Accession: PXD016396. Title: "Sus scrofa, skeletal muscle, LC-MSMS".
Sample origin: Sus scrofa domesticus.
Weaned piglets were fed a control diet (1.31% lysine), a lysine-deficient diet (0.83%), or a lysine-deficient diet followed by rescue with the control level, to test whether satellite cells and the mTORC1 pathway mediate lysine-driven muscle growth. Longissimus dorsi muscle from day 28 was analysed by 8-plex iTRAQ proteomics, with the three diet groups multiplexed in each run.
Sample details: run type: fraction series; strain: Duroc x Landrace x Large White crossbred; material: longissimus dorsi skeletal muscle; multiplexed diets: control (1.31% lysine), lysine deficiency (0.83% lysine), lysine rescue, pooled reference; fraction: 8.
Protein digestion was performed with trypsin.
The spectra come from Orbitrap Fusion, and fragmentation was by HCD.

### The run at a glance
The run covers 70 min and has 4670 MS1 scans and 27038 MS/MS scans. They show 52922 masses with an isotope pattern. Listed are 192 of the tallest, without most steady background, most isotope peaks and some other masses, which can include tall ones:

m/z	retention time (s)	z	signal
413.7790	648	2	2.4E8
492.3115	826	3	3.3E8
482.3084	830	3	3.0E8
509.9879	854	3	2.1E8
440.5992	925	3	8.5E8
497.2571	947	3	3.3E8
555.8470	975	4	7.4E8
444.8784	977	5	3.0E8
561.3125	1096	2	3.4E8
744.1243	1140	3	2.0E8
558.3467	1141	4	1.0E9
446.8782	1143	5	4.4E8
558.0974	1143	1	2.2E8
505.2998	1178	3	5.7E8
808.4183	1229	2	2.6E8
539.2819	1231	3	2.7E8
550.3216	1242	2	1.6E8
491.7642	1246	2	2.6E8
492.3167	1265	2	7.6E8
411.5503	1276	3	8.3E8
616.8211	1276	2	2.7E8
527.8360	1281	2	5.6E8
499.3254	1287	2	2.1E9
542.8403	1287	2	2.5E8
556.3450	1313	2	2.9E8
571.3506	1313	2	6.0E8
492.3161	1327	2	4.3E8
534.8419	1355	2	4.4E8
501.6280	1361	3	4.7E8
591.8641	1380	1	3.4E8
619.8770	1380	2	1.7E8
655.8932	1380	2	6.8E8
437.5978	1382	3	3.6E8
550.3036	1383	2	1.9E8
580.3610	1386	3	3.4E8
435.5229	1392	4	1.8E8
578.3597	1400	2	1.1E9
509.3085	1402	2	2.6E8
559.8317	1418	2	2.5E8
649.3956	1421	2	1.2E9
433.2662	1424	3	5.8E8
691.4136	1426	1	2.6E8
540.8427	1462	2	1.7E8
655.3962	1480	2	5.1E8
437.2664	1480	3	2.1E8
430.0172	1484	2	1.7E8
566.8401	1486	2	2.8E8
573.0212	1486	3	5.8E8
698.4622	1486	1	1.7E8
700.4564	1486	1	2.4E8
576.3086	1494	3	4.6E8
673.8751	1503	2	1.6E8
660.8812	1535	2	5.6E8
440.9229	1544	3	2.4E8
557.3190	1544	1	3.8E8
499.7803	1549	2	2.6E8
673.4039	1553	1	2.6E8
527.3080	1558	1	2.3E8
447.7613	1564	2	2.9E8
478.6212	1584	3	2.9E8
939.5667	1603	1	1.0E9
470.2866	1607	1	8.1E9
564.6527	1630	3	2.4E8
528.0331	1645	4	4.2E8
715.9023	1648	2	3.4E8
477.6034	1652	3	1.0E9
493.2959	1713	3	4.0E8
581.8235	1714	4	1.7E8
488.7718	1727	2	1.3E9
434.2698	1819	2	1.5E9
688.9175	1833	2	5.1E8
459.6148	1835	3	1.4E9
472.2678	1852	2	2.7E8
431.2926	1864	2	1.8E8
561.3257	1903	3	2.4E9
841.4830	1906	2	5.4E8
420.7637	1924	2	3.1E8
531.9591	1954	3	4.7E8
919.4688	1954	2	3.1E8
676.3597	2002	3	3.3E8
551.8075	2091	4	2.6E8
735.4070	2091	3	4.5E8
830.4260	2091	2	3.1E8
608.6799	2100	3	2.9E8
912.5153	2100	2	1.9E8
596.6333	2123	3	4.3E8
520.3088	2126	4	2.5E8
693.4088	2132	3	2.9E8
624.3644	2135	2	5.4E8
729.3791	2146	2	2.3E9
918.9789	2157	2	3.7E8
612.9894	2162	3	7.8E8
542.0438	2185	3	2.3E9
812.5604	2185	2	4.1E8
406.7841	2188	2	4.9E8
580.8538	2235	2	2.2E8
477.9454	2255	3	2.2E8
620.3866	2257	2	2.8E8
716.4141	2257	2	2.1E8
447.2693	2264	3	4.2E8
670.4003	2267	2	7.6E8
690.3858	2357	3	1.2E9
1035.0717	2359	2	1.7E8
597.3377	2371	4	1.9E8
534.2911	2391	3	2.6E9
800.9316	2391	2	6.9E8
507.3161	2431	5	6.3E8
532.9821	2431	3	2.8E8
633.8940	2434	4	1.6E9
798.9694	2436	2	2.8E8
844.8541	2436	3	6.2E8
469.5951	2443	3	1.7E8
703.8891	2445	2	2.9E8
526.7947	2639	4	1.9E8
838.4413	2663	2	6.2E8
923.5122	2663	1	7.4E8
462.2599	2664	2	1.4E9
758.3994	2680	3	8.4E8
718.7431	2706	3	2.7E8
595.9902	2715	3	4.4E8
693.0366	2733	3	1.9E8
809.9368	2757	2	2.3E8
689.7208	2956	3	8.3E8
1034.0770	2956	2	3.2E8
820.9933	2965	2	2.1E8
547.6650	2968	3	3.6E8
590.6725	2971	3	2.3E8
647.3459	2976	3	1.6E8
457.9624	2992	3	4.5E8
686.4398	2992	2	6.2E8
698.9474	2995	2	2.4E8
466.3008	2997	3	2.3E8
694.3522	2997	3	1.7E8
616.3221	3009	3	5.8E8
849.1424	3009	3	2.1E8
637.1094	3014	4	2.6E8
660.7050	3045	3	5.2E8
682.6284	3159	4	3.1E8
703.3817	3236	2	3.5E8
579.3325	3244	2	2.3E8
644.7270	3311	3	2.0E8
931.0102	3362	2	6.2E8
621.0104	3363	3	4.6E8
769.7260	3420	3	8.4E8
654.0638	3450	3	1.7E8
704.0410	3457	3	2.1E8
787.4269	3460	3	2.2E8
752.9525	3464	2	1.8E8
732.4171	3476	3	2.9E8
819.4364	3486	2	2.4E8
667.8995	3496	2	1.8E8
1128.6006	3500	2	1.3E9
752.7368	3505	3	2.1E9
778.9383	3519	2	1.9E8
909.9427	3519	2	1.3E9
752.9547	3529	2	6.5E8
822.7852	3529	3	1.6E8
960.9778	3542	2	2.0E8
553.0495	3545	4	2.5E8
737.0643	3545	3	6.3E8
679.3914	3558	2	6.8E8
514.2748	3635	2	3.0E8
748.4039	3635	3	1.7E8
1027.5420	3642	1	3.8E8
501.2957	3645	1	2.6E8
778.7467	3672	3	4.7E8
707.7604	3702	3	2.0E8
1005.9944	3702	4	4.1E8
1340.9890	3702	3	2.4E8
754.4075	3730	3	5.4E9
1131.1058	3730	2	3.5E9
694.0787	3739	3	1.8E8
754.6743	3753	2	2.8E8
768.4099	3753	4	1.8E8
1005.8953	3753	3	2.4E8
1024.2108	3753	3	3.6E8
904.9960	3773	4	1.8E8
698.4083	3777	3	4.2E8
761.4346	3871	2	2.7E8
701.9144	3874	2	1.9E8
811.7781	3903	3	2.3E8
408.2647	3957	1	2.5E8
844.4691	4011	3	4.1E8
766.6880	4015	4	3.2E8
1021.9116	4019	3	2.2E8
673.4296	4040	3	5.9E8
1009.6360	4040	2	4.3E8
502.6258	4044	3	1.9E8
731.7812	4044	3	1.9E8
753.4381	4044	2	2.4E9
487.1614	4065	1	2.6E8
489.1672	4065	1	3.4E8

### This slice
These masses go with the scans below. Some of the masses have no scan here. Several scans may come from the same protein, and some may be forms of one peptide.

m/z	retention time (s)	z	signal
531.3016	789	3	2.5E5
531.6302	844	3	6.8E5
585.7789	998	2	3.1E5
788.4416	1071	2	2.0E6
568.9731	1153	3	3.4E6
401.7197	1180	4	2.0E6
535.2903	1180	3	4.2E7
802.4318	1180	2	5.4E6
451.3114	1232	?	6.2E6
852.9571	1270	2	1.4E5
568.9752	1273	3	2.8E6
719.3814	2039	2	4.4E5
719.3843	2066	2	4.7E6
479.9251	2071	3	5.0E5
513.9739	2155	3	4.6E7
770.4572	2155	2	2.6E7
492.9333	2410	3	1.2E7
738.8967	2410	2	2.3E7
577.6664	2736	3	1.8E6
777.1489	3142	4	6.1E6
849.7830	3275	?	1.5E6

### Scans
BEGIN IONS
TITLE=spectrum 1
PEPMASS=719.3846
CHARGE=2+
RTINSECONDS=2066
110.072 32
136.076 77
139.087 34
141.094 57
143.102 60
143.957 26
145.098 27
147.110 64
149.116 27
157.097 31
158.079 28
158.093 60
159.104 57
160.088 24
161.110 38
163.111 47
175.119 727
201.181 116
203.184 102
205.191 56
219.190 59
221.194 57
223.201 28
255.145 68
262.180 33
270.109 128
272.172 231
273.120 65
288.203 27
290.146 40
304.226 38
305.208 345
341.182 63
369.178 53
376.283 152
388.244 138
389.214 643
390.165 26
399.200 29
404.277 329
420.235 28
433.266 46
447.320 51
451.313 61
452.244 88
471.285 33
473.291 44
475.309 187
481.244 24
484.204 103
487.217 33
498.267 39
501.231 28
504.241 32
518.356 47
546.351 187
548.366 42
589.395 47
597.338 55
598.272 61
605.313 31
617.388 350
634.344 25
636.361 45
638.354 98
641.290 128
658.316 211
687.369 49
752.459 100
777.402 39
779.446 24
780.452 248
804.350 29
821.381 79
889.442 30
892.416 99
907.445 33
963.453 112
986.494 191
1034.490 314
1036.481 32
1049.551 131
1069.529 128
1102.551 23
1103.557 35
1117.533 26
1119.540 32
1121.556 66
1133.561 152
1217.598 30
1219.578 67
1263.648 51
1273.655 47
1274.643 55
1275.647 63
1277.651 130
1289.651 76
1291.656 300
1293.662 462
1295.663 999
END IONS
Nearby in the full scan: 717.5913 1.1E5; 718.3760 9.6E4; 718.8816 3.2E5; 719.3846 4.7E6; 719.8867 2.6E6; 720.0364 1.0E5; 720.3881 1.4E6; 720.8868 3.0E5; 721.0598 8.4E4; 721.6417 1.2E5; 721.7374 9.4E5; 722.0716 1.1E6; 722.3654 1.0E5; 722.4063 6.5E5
Peak annotations: 136.076: imm Y, 158.093: y1-NH3, 175.119: y1, 270.109: int(PGD), 273.120: y2-NH3, 290.146: y2, 369.178: int(PGDV), 376.283: a1, 389.214: y3, 404.277: b1, 447.320: a2, 484.204: int(PGDVD), 487.217: y4-NH3, 504.241: y4, 518.356: a3, 546.351: b3, 589.395: a4, 617.388: b4, 641.290: y6-NH3, 658.316: y6, 752.459: a5, 780.452: b5, 804.350: y7-NH3, 821.381: y7, 892.416: y8, 963.453: y9, 1034.490: y10, 1049.551: b8, 1263.648: b10
Possible identities:
1. (itraq8)-VAAAYPGDVDR (confidence 0.99)
Protein: Alpha-1,4 glucan phosphorylase (A0A8D1BTD3)

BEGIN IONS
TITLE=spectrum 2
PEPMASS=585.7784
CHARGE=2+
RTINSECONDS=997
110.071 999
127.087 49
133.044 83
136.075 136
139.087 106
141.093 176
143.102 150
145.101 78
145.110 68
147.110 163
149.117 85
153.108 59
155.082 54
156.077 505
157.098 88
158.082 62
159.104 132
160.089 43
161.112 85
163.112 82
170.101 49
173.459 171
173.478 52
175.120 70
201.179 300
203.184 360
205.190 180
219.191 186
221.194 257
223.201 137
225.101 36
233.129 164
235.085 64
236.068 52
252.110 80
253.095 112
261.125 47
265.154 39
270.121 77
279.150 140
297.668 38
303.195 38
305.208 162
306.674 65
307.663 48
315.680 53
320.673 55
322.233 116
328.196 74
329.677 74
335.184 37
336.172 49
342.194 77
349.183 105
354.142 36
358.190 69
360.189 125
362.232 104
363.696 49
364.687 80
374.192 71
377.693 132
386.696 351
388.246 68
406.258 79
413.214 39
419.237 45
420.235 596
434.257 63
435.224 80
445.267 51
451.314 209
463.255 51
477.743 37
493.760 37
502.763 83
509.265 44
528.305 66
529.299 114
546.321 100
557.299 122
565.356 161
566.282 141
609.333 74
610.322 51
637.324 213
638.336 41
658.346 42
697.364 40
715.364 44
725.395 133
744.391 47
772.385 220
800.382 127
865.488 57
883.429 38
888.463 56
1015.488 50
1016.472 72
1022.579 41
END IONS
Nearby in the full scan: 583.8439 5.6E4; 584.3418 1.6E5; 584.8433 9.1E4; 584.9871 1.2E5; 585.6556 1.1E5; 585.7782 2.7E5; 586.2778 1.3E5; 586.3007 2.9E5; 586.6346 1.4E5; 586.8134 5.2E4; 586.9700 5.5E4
Peak annotations: 110.071: imm H, 133.044: imm C(cam), 136.075: imm Y, 156.077: y1, 252.110: y2-H2O, 253.095: y2-NH3, 270.121: y2, 354.142: y3-NH3, 406.258: b1, 566.282: b2, 609.333: a3, 637.324: b3, 800.382: b4, 883.429: b5-H2O, 1015.488: b6
Possible identities:
1. (itraq8)-TC(cam)AYTNH (confidence 0.98)
Protein: Alpha-1,4 glucan phosphorylase (A0A8D1BTD3)

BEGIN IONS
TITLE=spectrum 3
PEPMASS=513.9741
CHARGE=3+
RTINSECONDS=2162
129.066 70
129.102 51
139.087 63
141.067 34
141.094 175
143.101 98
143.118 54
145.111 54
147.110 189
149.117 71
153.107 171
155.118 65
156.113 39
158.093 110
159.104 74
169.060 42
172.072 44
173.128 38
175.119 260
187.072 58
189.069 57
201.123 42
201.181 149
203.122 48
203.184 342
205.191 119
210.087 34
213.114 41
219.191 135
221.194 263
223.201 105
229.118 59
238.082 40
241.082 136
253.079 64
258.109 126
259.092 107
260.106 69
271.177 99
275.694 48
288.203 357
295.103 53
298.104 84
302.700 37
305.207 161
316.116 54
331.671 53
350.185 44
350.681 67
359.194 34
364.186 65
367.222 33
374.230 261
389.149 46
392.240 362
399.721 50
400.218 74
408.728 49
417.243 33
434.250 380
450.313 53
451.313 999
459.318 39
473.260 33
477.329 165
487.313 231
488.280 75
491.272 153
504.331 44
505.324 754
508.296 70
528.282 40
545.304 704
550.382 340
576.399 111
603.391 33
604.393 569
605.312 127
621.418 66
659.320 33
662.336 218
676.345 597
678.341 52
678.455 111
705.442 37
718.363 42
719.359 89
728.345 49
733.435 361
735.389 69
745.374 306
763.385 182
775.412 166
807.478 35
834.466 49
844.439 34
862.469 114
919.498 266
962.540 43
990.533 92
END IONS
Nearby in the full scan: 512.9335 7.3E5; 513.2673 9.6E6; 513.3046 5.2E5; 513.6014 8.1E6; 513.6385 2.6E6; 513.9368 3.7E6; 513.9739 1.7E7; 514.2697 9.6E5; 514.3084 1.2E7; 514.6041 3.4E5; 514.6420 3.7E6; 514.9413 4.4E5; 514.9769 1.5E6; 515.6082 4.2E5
Peak annotations: 275.694: y2++, 302.700: y3-NH3++, 305.207: tag ion, 392.240: b1, 451.313: y1, 477.329: a2, 487.313: b2-H2O, 505.324: b2, 508.296: parent-NH3+++, 550.382: y2, 576.399: a3, 604.393: b3, 621.418: y3, 705.442: a4, 733.435: b4, 807.478: y5, 862.469: b5, 919.498: b6, 962.540: a7, 990.533: b7
Possible identities:
1. (itraq8)-SLVEEGAVK(itraq8) (confidence 0.99)
Protein: Alpha-1,4 glucan phosphorylase (A0A8D1BTD3)

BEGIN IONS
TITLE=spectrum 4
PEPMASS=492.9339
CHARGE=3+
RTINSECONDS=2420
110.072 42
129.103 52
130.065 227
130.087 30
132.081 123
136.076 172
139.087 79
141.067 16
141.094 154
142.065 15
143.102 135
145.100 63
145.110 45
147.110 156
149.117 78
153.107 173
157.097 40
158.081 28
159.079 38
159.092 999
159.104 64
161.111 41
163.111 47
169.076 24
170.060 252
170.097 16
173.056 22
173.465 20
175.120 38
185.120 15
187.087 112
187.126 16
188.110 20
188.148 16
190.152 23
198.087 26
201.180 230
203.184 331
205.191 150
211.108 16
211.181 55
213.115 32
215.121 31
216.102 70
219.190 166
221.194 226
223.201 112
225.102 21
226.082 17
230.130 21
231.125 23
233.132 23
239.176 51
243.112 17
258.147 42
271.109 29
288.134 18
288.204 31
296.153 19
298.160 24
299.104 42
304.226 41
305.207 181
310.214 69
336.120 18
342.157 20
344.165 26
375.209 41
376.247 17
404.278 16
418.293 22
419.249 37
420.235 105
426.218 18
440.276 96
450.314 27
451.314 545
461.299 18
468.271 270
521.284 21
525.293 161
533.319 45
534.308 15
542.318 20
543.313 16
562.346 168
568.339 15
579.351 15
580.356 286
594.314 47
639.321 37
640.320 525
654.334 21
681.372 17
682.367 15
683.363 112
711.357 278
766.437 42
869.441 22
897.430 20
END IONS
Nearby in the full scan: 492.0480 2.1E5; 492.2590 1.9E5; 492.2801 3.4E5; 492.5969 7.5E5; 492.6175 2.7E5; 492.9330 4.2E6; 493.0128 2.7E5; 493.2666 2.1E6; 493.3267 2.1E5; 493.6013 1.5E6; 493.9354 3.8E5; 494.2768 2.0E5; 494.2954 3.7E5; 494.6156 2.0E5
Peak annotations: 136.076: imm Y, 159.092: imm W, 173.056: int(GN(deam)), 375.209: y3-NH3++, 440.276: a1, 451.314: y1, 468.271: b1, 525.293: b2, 562.346: y2-H2O, 580.356: y2, 640.320: b3, 683.363: a4, 711.357: b4, 766.437: y3, 869.441: a5, 897.430: b5
Possible identities:
1. (itraq8)-YGN(deam)AWEK(itraq8) (confidence 0.99)
Protein: Alpha-1,4 glucan phosphorylase (A0A8D1BTD3)

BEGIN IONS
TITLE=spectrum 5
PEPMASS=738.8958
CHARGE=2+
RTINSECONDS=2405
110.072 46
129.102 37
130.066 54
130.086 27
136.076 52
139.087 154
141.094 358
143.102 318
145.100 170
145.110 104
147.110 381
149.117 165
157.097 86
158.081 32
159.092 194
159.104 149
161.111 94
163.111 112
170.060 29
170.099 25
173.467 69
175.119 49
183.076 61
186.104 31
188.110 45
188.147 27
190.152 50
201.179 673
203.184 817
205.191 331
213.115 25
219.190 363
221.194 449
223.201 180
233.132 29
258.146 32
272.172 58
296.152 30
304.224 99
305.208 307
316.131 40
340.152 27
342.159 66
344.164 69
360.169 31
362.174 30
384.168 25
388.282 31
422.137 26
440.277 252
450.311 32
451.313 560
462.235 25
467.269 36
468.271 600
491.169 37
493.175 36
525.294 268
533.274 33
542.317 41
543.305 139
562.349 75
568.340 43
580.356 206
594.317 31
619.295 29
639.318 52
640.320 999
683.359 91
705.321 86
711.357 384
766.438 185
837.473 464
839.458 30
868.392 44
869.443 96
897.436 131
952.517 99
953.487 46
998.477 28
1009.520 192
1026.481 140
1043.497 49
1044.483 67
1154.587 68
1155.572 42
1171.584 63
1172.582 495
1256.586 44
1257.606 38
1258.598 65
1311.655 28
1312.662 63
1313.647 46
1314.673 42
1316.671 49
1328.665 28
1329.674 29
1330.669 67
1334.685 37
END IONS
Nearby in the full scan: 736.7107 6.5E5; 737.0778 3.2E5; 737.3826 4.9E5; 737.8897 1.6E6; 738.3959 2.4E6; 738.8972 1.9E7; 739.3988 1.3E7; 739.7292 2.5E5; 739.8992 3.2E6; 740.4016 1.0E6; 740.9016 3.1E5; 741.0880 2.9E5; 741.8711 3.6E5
Same neutral mass as scan 4, in a different charge state and at about the same time. Shared peaks include that scan's b1, b2, b3, b4, b5, y1, y2 and y3.
Peak annotations: 136.076: imm Y, 159.092: imm W, 440.277: a1, 451.313: y1, 468.271: b1, 525.294: b2, 562.349: y2-H2O, 580.356: y2, 640.320: b3, 683.359: a4, 711.357: b4, 766.438: y3, 837.473: y4, 869.443: a5, 897.436: b5, 998.477: a6, 1009.520: y6, 1026.481: b6
Possible identities:
1. (itraq8)-YGN(deam)AWEK(itraq8) (confidence 0.99)
Protein: Alpha-1,4 glucan phosphorylase (A0A8D1BTD3)

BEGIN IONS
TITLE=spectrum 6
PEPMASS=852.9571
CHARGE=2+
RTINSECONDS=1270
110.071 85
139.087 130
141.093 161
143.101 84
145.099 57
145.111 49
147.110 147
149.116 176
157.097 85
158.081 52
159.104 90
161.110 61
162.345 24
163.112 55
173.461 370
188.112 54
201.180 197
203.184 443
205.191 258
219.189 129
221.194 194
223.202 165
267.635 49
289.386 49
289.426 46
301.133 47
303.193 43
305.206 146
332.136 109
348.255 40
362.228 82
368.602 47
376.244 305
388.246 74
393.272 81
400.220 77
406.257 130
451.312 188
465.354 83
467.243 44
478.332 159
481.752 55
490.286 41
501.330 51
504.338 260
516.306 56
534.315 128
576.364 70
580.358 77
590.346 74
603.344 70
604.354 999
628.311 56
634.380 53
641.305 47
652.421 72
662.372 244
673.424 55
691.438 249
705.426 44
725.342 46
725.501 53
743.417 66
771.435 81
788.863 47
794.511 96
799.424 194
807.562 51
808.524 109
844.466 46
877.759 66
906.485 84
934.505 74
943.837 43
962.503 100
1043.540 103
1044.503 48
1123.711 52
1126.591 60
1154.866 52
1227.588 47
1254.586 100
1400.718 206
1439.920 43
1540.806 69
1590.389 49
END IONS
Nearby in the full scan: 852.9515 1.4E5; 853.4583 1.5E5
Peak annotations: 110.071: imm H, 400.220: b4++, 406.257: b1, 451.312: y1, 481.752: b5++, 516.306: b2-H2O, 534.315: b2, 580.358: y2, 634.380: a3, 662.372: b3, 743.417: y3, 771.435: a4, 799.424: b4, 906.485: y4, 962.503: b5, 1043.540: y5, 1254.586: b7
Possible identities:
1. (itraq8)-TQQHYYEK(itraq8) (confidence 0.99)
Protein: Alpha-1,4 glucan phosphorylase (A0A8D1BTD3)

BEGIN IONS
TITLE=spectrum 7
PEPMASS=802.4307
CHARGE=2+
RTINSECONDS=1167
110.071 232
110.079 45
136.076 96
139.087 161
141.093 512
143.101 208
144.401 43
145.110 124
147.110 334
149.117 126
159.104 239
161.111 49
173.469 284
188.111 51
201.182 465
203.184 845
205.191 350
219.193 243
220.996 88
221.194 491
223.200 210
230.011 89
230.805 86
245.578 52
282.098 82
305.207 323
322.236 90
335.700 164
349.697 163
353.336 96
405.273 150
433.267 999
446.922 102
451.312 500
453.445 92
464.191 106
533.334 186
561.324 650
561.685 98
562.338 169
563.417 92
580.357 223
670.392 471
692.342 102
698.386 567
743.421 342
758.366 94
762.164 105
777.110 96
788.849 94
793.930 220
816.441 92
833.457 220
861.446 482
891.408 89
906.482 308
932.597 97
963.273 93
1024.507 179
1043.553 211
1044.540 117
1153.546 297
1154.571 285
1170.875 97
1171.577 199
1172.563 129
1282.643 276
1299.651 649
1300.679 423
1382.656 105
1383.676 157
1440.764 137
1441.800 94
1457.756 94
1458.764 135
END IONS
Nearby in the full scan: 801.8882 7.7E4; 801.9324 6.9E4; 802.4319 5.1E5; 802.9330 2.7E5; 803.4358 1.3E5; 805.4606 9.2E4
Compared with scan 6, the neutral mass is about 101.05 Da lighter. Shared peaks include scan 6's y1, y2, y3, y4 and y5. Shifted by that mass: scan 6's b2 to 433.267 (b1 here), b3 to 561.324 (b2 here), b4 to 698.386 (b3 here), b5 to 861.446 (b4 here), b7 to 1153.546 (b6 here).
Peak annotations: 110.071: imm H, 136.076: imm Y, 405.273: a1, 433.267: b1, 451.312: y1, 464.191: int(HYY), 533.334: a2, 561.324: b2, 562.338: y2-H2O, 580.357: y2, 670.392: a3, 698.386: b3, 743.421: y3, 793.930: parent-NH3++, 833.457: a4, 861.446: b4, 906.482: y4, 1024.507: b5, 1043.553: y5, 1153.546: b6, 1154.571: y6-NH3, 1171.577: y6
Possible identities:
1. (itraq8)-QQHYYEK(itraq8) (confidence 0.99)
Protein: Alpha-1,4 glucan phosphorylase (A0A8D1BTD3)

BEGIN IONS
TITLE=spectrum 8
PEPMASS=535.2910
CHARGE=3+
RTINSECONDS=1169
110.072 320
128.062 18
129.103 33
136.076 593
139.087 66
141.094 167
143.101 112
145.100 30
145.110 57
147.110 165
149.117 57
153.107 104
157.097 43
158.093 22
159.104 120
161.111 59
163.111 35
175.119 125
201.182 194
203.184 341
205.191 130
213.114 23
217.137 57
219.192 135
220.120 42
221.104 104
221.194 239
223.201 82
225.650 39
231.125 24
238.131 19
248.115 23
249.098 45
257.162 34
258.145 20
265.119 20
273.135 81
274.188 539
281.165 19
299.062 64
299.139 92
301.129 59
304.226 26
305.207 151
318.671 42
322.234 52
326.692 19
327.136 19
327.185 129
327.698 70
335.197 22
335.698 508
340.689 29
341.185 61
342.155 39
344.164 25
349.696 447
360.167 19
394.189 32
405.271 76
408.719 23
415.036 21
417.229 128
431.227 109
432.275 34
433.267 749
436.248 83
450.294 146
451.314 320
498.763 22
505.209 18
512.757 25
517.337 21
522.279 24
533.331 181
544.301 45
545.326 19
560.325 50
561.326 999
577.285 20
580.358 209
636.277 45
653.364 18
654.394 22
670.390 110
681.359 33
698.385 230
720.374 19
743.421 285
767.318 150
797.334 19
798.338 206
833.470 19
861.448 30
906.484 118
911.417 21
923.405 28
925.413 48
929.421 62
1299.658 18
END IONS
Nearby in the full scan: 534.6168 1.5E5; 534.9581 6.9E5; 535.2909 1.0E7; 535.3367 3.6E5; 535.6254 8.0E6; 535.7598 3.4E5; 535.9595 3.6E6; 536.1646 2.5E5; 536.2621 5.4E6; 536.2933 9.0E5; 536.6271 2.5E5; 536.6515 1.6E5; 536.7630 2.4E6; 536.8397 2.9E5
The same neutral mass as scan 7, at another charge and at about the same time. Shared peaks include that scan's b1, b2, b3, b4, y1, y2, y3 and y4.
Peak annotations: 110.072: imm H, 136.076: imm Y, 273.135: int(HY-CO), 301.129: int(HY), 340.689: b3-H2O++, 341.185: b3-NH3++, 349.696: b3++, 405.271: a1, 431.227: b4++, 433.267: b1, 451.314: y1, 512.757: b5++, 522.279: y5++, 533.331: a2, 544.301: b2-NH3, 561.326: b2, 577.285: b6++, 580.358: y2, 670.390: a3, 681.359: b3-NH3, 698.385: b3, 743.421: y3, 861.448: b4, 906.484: y4
Possible identities:
1. (itraq8)-QQHYYEK(itraq8) (confidence 0.99)
Protein: Alpha-1,4 glucan phosphorylase (A0A8D1BTD3)

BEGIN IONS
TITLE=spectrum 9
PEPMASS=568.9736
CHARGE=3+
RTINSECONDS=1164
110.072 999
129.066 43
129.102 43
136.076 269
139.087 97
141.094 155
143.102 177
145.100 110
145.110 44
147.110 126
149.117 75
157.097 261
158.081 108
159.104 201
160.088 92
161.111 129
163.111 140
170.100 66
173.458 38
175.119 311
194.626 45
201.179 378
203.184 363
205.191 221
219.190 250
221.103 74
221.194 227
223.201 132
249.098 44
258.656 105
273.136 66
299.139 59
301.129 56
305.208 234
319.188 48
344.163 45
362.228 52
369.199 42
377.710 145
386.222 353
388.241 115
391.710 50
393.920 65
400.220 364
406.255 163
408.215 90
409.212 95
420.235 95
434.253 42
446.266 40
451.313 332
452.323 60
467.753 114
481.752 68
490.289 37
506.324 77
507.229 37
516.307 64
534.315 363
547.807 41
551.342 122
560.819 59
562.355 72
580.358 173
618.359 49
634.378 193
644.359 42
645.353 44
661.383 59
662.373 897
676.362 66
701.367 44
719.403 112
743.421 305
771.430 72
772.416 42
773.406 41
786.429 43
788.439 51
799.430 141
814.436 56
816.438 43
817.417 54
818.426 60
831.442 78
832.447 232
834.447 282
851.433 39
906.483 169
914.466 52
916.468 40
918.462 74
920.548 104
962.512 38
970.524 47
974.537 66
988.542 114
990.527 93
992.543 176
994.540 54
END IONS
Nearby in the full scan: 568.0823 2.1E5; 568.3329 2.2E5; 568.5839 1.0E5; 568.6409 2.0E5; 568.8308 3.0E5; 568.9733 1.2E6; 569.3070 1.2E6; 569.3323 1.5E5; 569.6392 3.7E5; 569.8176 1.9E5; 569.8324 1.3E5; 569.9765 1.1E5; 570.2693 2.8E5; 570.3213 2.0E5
The same neutral mass as scan 6, in a different charge state, but 2 min earlier. Shared peaks include scan 6's b3, b4, b4++, b5++, y1, y2, y3 and y4.
Peak annotations: 110.072: imm H, 136.076: imm Y, 391.710: b4-NH3++, 400.220: b4++, 406.255: b1, 451.313: y1, 481.752: b5++, 506.324: a2, 516.307: b2-H2O, 534.315: b2, 580.358: y2, 634.378: a3, 644.359: b3-H2O, 645.353: b3-NH3, 662.373: b3, 743.421: y3, 799.430: b4, 906.483: y4
Possible identities:
1. (itraq8)-TQQHYYEK(itraq8) (confidence 0.99)
Protein: Alpha-1,4 glucan phosphorylase (A0A8D1BTD3)

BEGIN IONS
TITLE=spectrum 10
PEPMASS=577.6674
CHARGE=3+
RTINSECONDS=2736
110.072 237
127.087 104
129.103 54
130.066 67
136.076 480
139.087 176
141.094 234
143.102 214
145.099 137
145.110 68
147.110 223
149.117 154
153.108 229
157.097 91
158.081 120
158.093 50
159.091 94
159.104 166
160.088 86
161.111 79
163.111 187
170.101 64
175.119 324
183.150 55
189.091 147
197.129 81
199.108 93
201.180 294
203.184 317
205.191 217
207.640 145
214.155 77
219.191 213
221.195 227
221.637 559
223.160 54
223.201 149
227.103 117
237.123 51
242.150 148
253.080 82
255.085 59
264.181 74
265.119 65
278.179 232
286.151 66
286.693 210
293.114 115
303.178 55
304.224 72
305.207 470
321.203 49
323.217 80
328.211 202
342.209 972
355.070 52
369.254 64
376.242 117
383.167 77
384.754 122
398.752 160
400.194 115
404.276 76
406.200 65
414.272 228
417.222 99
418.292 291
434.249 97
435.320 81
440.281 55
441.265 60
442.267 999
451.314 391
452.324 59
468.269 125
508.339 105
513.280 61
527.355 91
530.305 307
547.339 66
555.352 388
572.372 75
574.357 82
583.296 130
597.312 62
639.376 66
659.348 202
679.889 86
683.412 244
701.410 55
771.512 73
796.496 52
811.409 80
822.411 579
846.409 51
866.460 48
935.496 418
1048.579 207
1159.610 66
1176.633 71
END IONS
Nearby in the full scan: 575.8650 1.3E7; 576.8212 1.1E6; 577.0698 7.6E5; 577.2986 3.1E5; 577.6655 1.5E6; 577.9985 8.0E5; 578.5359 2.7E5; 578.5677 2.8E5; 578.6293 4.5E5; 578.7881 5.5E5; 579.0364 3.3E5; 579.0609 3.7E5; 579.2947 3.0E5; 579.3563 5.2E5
Peak annotations: 110.072: imm H, 136.076: imm Y, 158.093: y1-NH3, 175.119: y1, 214.155: int(LQ-CO), 221.637: b1++, 242.150: int(LQ), 265.119: int(YE-CO), 278.179: b2++, 286.151: y2-NH3, 293.114: int(YE), 303.178: y2, 342.209: b3++, 398.752: b4++, 400.194: y3-NH3, 406.200: int(IYE), 414.272: a1, 417.222: y3, 442.267: b1, 513.280: y4-NH3, 527.355: a2, 530.305: y4, 555.352: b2, 659.348: y5, 683.412: b3, 796.496: b4, 822.411: y6, 935.496: y7, 1048.579: y8, 1159.610: y9-NH3, 1176.633: y9
Possible identities:
1. (itraq8)-HLQIIYEINQR (confidence 0.99)
Protein: Alpha-1,4 glucan phosphorylase (A0A8D1BTD3)

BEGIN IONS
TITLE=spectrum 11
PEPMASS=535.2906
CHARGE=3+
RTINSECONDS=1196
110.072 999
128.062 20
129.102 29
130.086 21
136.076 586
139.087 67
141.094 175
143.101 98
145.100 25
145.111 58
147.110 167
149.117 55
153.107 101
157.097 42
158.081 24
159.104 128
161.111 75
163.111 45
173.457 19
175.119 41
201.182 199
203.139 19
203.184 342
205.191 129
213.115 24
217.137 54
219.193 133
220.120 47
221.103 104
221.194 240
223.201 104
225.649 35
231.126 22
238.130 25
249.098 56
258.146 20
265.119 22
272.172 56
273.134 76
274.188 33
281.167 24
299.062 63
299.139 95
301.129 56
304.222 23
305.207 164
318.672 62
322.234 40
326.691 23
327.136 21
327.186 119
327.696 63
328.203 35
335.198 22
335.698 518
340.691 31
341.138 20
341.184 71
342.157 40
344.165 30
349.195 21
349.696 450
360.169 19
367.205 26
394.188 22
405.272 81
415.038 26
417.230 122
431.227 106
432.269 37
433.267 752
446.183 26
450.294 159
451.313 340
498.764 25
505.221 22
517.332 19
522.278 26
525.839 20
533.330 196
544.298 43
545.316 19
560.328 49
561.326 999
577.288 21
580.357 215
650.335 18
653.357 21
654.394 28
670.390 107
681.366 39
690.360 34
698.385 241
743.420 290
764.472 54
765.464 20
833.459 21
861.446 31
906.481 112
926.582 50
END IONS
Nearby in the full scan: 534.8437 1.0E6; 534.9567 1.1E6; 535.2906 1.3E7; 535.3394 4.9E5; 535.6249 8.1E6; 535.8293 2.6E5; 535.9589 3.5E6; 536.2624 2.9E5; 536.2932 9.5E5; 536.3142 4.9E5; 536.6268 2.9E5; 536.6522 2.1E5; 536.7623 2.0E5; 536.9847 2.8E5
Same precursor as scan 8 and at about the same time. Shared peaks include scan 8's b3++, b4, b4++, y1, y2, y3, y4 and y5++.
Peak annotations: 110.072: imm H, 136.076: imm Y, 273.134: int(HY-CO), 301.129: int(HY), 340.691: b3-H2O++, 341.184: b3-NH3++, 349.696: b3++, 405.272: a1, 431.227: b4++, 433.267: b1, 451.313: y1, 522.278: y5++, 533.330: a2, 544.298: b2-NH3, 561.326: b2, 580.357: y2, 670.390: a3, 698.385: b3, 743.420: y3, 861.446: b4, 906.481: y4
Possible identities:
1. (itraq8)-QQHYYEK(itraq8) (confidence 0.99)
Protein: Alpha-1,4 glucan phosphorylase (A0A8D1BTD3)

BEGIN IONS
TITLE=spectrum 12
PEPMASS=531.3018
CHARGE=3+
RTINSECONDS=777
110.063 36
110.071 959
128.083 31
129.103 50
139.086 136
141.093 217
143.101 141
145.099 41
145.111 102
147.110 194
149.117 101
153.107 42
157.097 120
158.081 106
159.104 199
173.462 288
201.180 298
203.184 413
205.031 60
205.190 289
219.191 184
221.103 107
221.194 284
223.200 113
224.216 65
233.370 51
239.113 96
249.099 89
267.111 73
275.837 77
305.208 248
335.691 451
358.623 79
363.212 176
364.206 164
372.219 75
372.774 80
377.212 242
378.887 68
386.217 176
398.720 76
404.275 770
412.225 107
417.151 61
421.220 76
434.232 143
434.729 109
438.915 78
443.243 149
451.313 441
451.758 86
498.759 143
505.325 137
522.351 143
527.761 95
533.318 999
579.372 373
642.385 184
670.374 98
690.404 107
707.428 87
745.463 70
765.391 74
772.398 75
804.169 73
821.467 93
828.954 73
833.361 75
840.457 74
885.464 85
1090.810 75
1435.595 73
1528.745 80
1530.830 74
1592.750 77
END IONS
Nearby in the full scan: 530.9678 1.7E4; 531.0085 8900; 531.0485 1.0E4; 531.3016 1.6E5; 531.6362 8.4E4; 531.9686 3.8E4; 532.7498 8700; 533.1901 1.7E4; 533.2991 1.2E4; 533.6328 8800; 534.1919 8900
Peak annotations: 110.071: imm H, 221.103: int(HT-H2O), 239.113: int(HT), 305.208: tag ion, 335.691: b3++, 377.212: b4-H2O++, 386.217: b4++, 404.275: b1, 434.232: b5-H2O++, 451.313: y1, 505.325: a2, 522.351: y2, 533.318: b2, 579.372: y3, 642.385: a3, 670.374: b3, 690.404: y4-NH3, 707.428: y4, 821.467: y5, 885.464: b5
Possible identities:
1. (itraq8)-VEHTNQGAK(itraq8) (confidence 0.99)
Protein: Alpha-1,4 glucan phosphorylase (A0A8D1BTD3)

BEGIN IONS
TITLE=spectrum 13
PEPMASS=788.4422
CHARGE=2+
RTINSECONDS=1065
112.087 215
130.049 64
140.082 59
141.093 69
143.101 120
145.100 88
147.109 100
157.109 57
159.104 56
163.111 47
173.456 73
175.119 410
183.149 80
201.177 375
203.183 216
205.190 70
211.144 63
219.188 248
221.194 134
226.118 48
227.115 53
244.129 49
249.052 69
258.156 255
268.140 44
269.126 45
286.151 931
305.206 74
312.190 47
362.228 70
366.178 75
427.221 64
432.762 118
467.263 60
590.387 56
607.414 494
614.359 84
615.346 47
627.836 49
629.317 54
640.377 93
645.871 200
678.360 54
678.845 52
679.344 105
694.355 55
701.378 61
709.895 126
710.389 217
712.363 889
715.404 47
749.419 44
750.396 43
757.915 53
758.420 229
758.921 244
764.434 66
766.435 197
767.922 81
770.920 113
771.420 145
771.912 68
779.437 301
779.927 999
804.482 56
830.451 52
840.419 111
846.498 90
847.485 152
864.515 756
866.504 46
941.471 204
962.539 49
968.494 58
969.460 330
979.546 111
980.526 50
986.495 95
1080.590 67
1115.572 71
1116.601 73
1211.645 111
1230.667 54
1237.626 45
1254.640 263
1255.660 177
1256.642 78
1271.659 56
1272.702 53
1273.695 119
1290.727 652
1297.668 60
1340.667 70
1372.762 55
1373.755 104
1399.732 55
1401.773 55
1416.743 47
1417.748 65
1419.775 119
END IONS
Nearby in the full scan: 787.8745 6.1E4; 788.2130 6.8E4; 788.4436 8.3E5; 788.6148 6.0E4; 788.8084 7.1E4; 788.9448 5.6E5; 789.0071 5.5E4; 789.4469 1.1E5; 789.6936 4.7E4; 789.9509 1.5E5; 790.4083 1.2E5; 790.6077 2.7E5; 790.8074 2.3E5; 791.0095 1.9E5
Peak annotations: 112.087: imm R-NH3, 130.049: b1, 157.109: y1-H2O, 175.119: y1, 183.149: int(PL-CO), 211.144: int(PL), 258.156: a2, 268.140: b2-H2O, 269.126: b2-NH3, 286.151: b2, 312.190: int(PLT), 366.178: b3-NH3, 427.221: int(PLTD), 590.387: y2-NH3, 607.414: y2, 645.871: y8++, 694.355: b6-H2O, 701.378: b9++, 712.363: b6, 715.404: y9-NH3++, 779.437: parent-H2O++, 779.927: parent-NH3++, 840.419: b7, 846.498: y4-H2O, 847.485: y4-NH3, 864.515: y4, 941.471: a8, 969.460: b8, 979.546: y5, 1080.590: y6, 1272.702: y8-H2O, 1273.695: y8-NH3, 1290.727: y8, 1401.773: b9
Possible identities:
1. (ac)-SRPLTDQEK(itraq8)R (confidence 0.99)
Protein: Alpha-1,4 glucan phosphorylase (A0A8D1BTD3)

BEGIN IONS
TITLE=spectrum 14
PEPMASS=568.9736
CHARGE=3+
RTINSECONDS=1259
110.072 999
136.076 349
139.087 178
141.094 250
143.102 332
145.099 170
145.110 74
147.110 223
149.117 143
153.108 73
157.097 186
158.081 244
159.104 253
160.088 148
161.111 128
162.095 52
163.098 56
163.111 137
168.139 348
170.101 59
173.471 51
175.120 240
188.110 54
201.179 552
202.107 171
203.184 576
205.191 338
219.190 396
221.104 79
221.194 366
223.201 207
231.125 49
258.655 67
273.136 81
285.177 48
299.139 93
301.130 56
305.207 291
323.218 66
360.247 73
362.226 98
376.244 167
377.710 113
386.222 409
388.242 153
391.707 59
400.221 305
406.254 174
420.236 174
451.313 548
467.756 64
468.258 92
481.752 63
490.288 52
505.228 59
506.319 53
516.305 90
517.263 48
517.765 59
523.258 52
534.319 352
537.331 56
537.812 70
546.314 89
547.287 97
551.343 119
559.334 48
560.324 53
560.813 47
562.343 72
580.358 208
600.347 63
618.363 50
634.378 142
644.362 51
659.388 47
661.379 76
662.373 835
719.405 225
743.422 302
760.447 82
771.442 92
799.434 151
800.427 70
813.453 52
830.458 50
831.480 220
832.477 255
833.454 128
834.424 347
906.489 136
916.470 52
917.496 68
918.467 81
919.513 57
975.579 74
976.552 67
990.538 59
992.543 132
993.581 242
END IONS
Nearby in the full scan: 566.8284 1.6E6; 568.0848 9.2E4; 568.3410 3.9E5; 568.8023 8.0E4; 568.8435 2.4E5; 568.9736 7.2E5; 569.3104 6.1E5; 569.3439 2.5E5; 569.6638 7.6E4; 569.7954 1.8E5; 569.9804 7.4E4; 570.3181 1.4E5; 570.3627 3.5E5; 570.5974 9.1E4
Same precursor as scan 9, but 2 min later. Recurring here: that scan's b3, b4, b4++, b5++, y1, y2, y3 and y4.
Peak annotations: 110.072: imm H, 136.076: imm Y, 391.707: b4-NH3++, 400.221: b4++, 406.254: b1, 451.313: y1, 481.752: b5++, 506.319: a2, 516.305: b2-H2O, 534.319: b2, 562.343: y2-H2O, 580.358: y2, 634.378: a3, 644.362: b3-H2O, 662.373: b3, 743.422: y3, 771.442: a4, 799.434: b4, 906.489: y4
Possible identities:
1. (itraq8)-TQQHYYEK(itraq8) (confidence 0.99)
Protein: Alpha-1,4 glucan phosphorylase (A0A8D1BTD3)

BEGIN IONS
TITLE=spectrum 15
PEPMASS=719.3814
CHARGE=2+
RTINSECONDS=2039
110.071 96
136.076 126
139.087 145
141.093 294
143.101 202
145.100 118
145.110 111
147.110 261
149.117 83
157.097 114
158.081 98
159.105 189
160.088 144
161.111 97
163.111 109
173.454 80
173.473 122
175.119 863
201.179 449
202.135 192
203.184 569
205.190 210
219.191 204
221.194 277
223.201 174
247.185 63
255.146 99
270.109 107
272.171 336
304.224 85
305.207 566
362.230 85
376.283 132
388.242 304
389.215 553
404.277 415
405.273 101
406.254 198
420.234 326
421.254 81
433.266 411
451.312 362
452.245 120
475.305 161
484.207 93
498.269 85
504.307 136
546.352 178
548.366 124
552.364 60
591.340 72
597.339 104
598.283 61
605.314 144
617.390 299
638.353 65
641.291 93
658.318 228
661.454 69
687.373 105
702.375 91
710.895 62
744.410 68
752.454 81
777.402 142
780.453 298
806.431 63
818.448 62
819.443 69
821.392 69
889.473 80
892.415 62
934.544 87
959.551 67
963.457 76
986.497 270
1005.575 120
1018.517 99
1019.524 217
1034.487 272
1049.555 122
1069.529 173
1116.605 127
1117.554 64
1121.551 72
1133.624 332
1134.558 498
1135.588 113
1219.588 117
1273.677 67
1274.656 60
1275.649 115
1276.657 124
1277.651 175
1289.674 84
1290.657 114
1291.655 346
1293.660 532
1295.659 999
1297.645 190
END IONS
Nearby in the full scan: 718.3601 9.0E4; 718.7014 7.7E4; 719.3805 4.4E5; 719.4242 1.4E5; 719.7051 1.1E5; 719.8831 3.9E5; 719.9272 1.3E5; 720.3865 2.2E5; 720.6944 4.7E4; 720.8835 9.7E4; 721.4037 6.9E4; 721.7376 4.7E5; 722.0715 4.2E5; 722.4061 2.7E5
The same precursor as scan 1 and at about the same time. The peaks in common include that scan's b8, y1, y3, y6, y7, y8, y9 and y10.
Peak annotations: 136.076: imm Y, 175.119: y1, 270.109: int(PGD), 376.283: a1, 389.215: y3, 404.277: b1, 546.352: b3, 617.390: b4, 641.291: y6-NH3, 658.318: y6, 780.453: b5, 821.392: y7, 892.415: y8, 934.544: b7, 963.457: y9, 1034.487: y10, 1049.555: b8
Possible identities:
1. (itraq8)-VAAAYPGDVDR (confidence 0.99)
Protein: Alpha-1,4 glucan phosphorylase (A0A8D1BTD3)

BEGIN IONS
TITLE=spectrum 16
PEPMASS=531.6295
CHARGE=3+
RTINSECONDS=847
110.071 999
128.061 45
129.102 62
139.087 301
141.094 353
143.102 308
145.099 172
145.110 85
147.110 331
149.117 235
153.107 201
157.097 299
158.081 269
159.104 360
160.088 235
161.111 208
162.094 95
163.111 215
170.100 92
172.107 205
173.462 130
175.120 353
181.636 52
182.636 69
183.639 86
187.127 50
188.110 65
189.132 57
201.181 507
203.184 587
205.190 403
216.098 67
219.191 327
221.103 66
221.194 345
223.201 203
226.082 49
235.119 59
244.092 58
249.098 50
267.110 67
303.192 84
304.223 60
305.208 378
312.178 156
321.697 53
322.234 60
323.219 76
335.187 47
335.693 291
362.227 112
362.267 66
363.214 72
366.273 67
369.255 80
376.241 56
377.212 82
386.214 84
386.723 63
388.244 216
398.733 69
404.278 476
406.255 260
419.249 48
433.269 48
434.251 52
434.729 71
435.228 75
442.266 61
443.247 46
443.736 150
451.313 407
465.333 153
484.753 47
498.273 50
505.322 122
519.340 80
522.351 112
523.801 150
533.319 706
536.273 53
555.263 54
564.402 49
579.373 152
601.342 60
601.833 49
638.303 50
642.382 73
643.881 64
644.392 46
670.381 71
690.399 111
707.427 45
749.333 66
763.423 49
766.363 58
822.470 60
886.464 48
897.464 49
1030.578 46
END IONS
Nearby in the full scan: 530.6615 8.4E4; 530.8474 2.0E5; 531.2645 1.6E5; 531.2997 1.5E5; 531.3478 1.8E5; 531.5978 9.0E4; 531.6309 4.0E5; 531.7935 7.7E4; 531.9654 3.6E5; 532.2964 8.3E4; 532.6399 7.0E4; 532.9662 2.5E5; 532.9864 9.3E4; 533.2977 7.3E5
Against scan 12, this peptide measures about 0.98 Da heavier. Shared peaks include that scan's b2, b3, b3++, b4++, y1, y2, y3 and y4. Moved by the same mass: scan 12's b5 to 886.464.
Peak annotations: 110.071: imm H, 335.693: b3++, 377.212: b4-H2O++, 386.214: b4++, 404.278: b1, 434.729: b5-H2O++, 435.228: b5-H2O++ isotope, 443.736: b5++, 451.313: y1, 505.322: a2, 522.351: y2, 533.319: b2, 536.273: b7++, 579.373: y3, 642.382: a3, 670.381: b3, 690.399: y4-NH3, 707.427: y4, 822.470: y5, 886.464: b5
Possible identities:
1. (itraq8)-VEHTN(deam)QGAK(itraq8) (confidence 0.99)
Protein: Alpha-1,4 glucan phosphorylase (A0A8D1BTD3)

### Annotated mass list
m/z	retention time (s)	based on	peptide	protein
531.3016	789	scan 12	(itraq8)-VEHTNQGAK(itraq8)	Alpha-1,4 glucan phosphorylase (A0A8D1BTD3)
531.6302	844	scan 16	(itraq8)-VEHTN(deam)QGAK(itraq8)	Alpha-1,4 glucan phosphorylase (A0A8D1BTD3)
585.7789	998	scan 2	(itraq8)-TC(cam)AYTNH	Alpha-1,4 glucan phosphorylase (A0A8D1BTD3)
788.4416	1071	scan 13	(ac)-SRPLTDQEK(itraq8)R	Alpha-1,4 glucan phosphorylase (A0A8D1BTD3)
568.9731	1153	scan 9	(itraq8)-TQQHYYEK(itraq8)	Alpha-1,4 glucan phosphorylase (A0A8D1BTD3)
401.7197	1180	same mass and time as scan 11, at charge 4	(itraq8)-QQHYYEK(itraq8)	Alpha-1,4 glucan phosphorylase (A0A8D1BTD3)
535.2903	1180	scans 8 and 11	(itraq8)-QQHYYEK(itraq8)	Alpha-1,4 glucan phosphorylase (A0A8D1BTD3)
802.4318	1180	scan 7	(itraq8)-QQHYYEK(itraq8)	Alpha-1,4 glucan phosphorylase (A0A8D1BTD3)
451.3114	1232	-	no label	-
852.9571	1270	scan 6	(itraq8)-TQQHYYEK(itraq8)	Alpha-1,4 glucan phosphorylase (A0A8D1BTD3)
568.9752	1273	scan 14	(itraq8)-TQQHYYEK(itraq8)	Alpha-1,4 glucan phosphorylase (A0A8D1BTD3)
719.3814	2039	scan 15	(itraq8)-VAAAYPGDVDR	Alpha-1,4 glucan phosphorylase (A0A8D1BTD3)
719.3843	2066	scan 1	(itraq8)-VAAAYPGDVDR	Alpha-1,4 glucan phosphorylase (A0A8D1BTD3)
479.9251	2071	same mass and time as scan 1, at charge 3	(itraq8)-VAAAYPGDVDR	Alpha-1,4 glucan phosphorylase (A0A8D1BTD3)
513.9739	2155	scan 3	(itraq8)-SLVEEGAVK(itraq8)	Alpha-1,4 glucan phosphorylase (A0A8D1BTD3)
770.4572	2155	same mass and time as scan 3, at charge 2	(itraq8)-SLVEEGAVK(itraq8)	Alpha-1,4 glucan phosphorylase (A0A8D1BTD3)
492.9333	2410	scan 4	(itraq8)-YGN(deam)AWEK(itraq8)	Alpha-1,4 glucan phosphorylase (A0A8D1BTD3)
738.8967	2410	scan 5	(itraq8)-YGN(deam)AWEK(itraq8)	Alpha-1,4 glucan phosphorylase (A0A8D1BTD3)
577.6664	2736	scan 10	(itraq8)-HLQIIYEINQR	Alpha-1,4 glucan phosphorylase (A0A8D1BTD3)
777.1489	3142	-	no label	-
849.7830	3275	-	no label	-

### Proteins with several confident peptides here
- Scans 1, 2, 3, 4, 5, 6, 7, 8, 9, 10, 11, 12, 13, 14, 15 and 16: 9 peptides of Alpha-1,4 glucan phosphorylase (A0A8D1BTD3). These scans cover residues 2-11, 71-78, 186-192, 207-215, 406-412, 434-444, 449-459 and 464-472 of its 876 residues.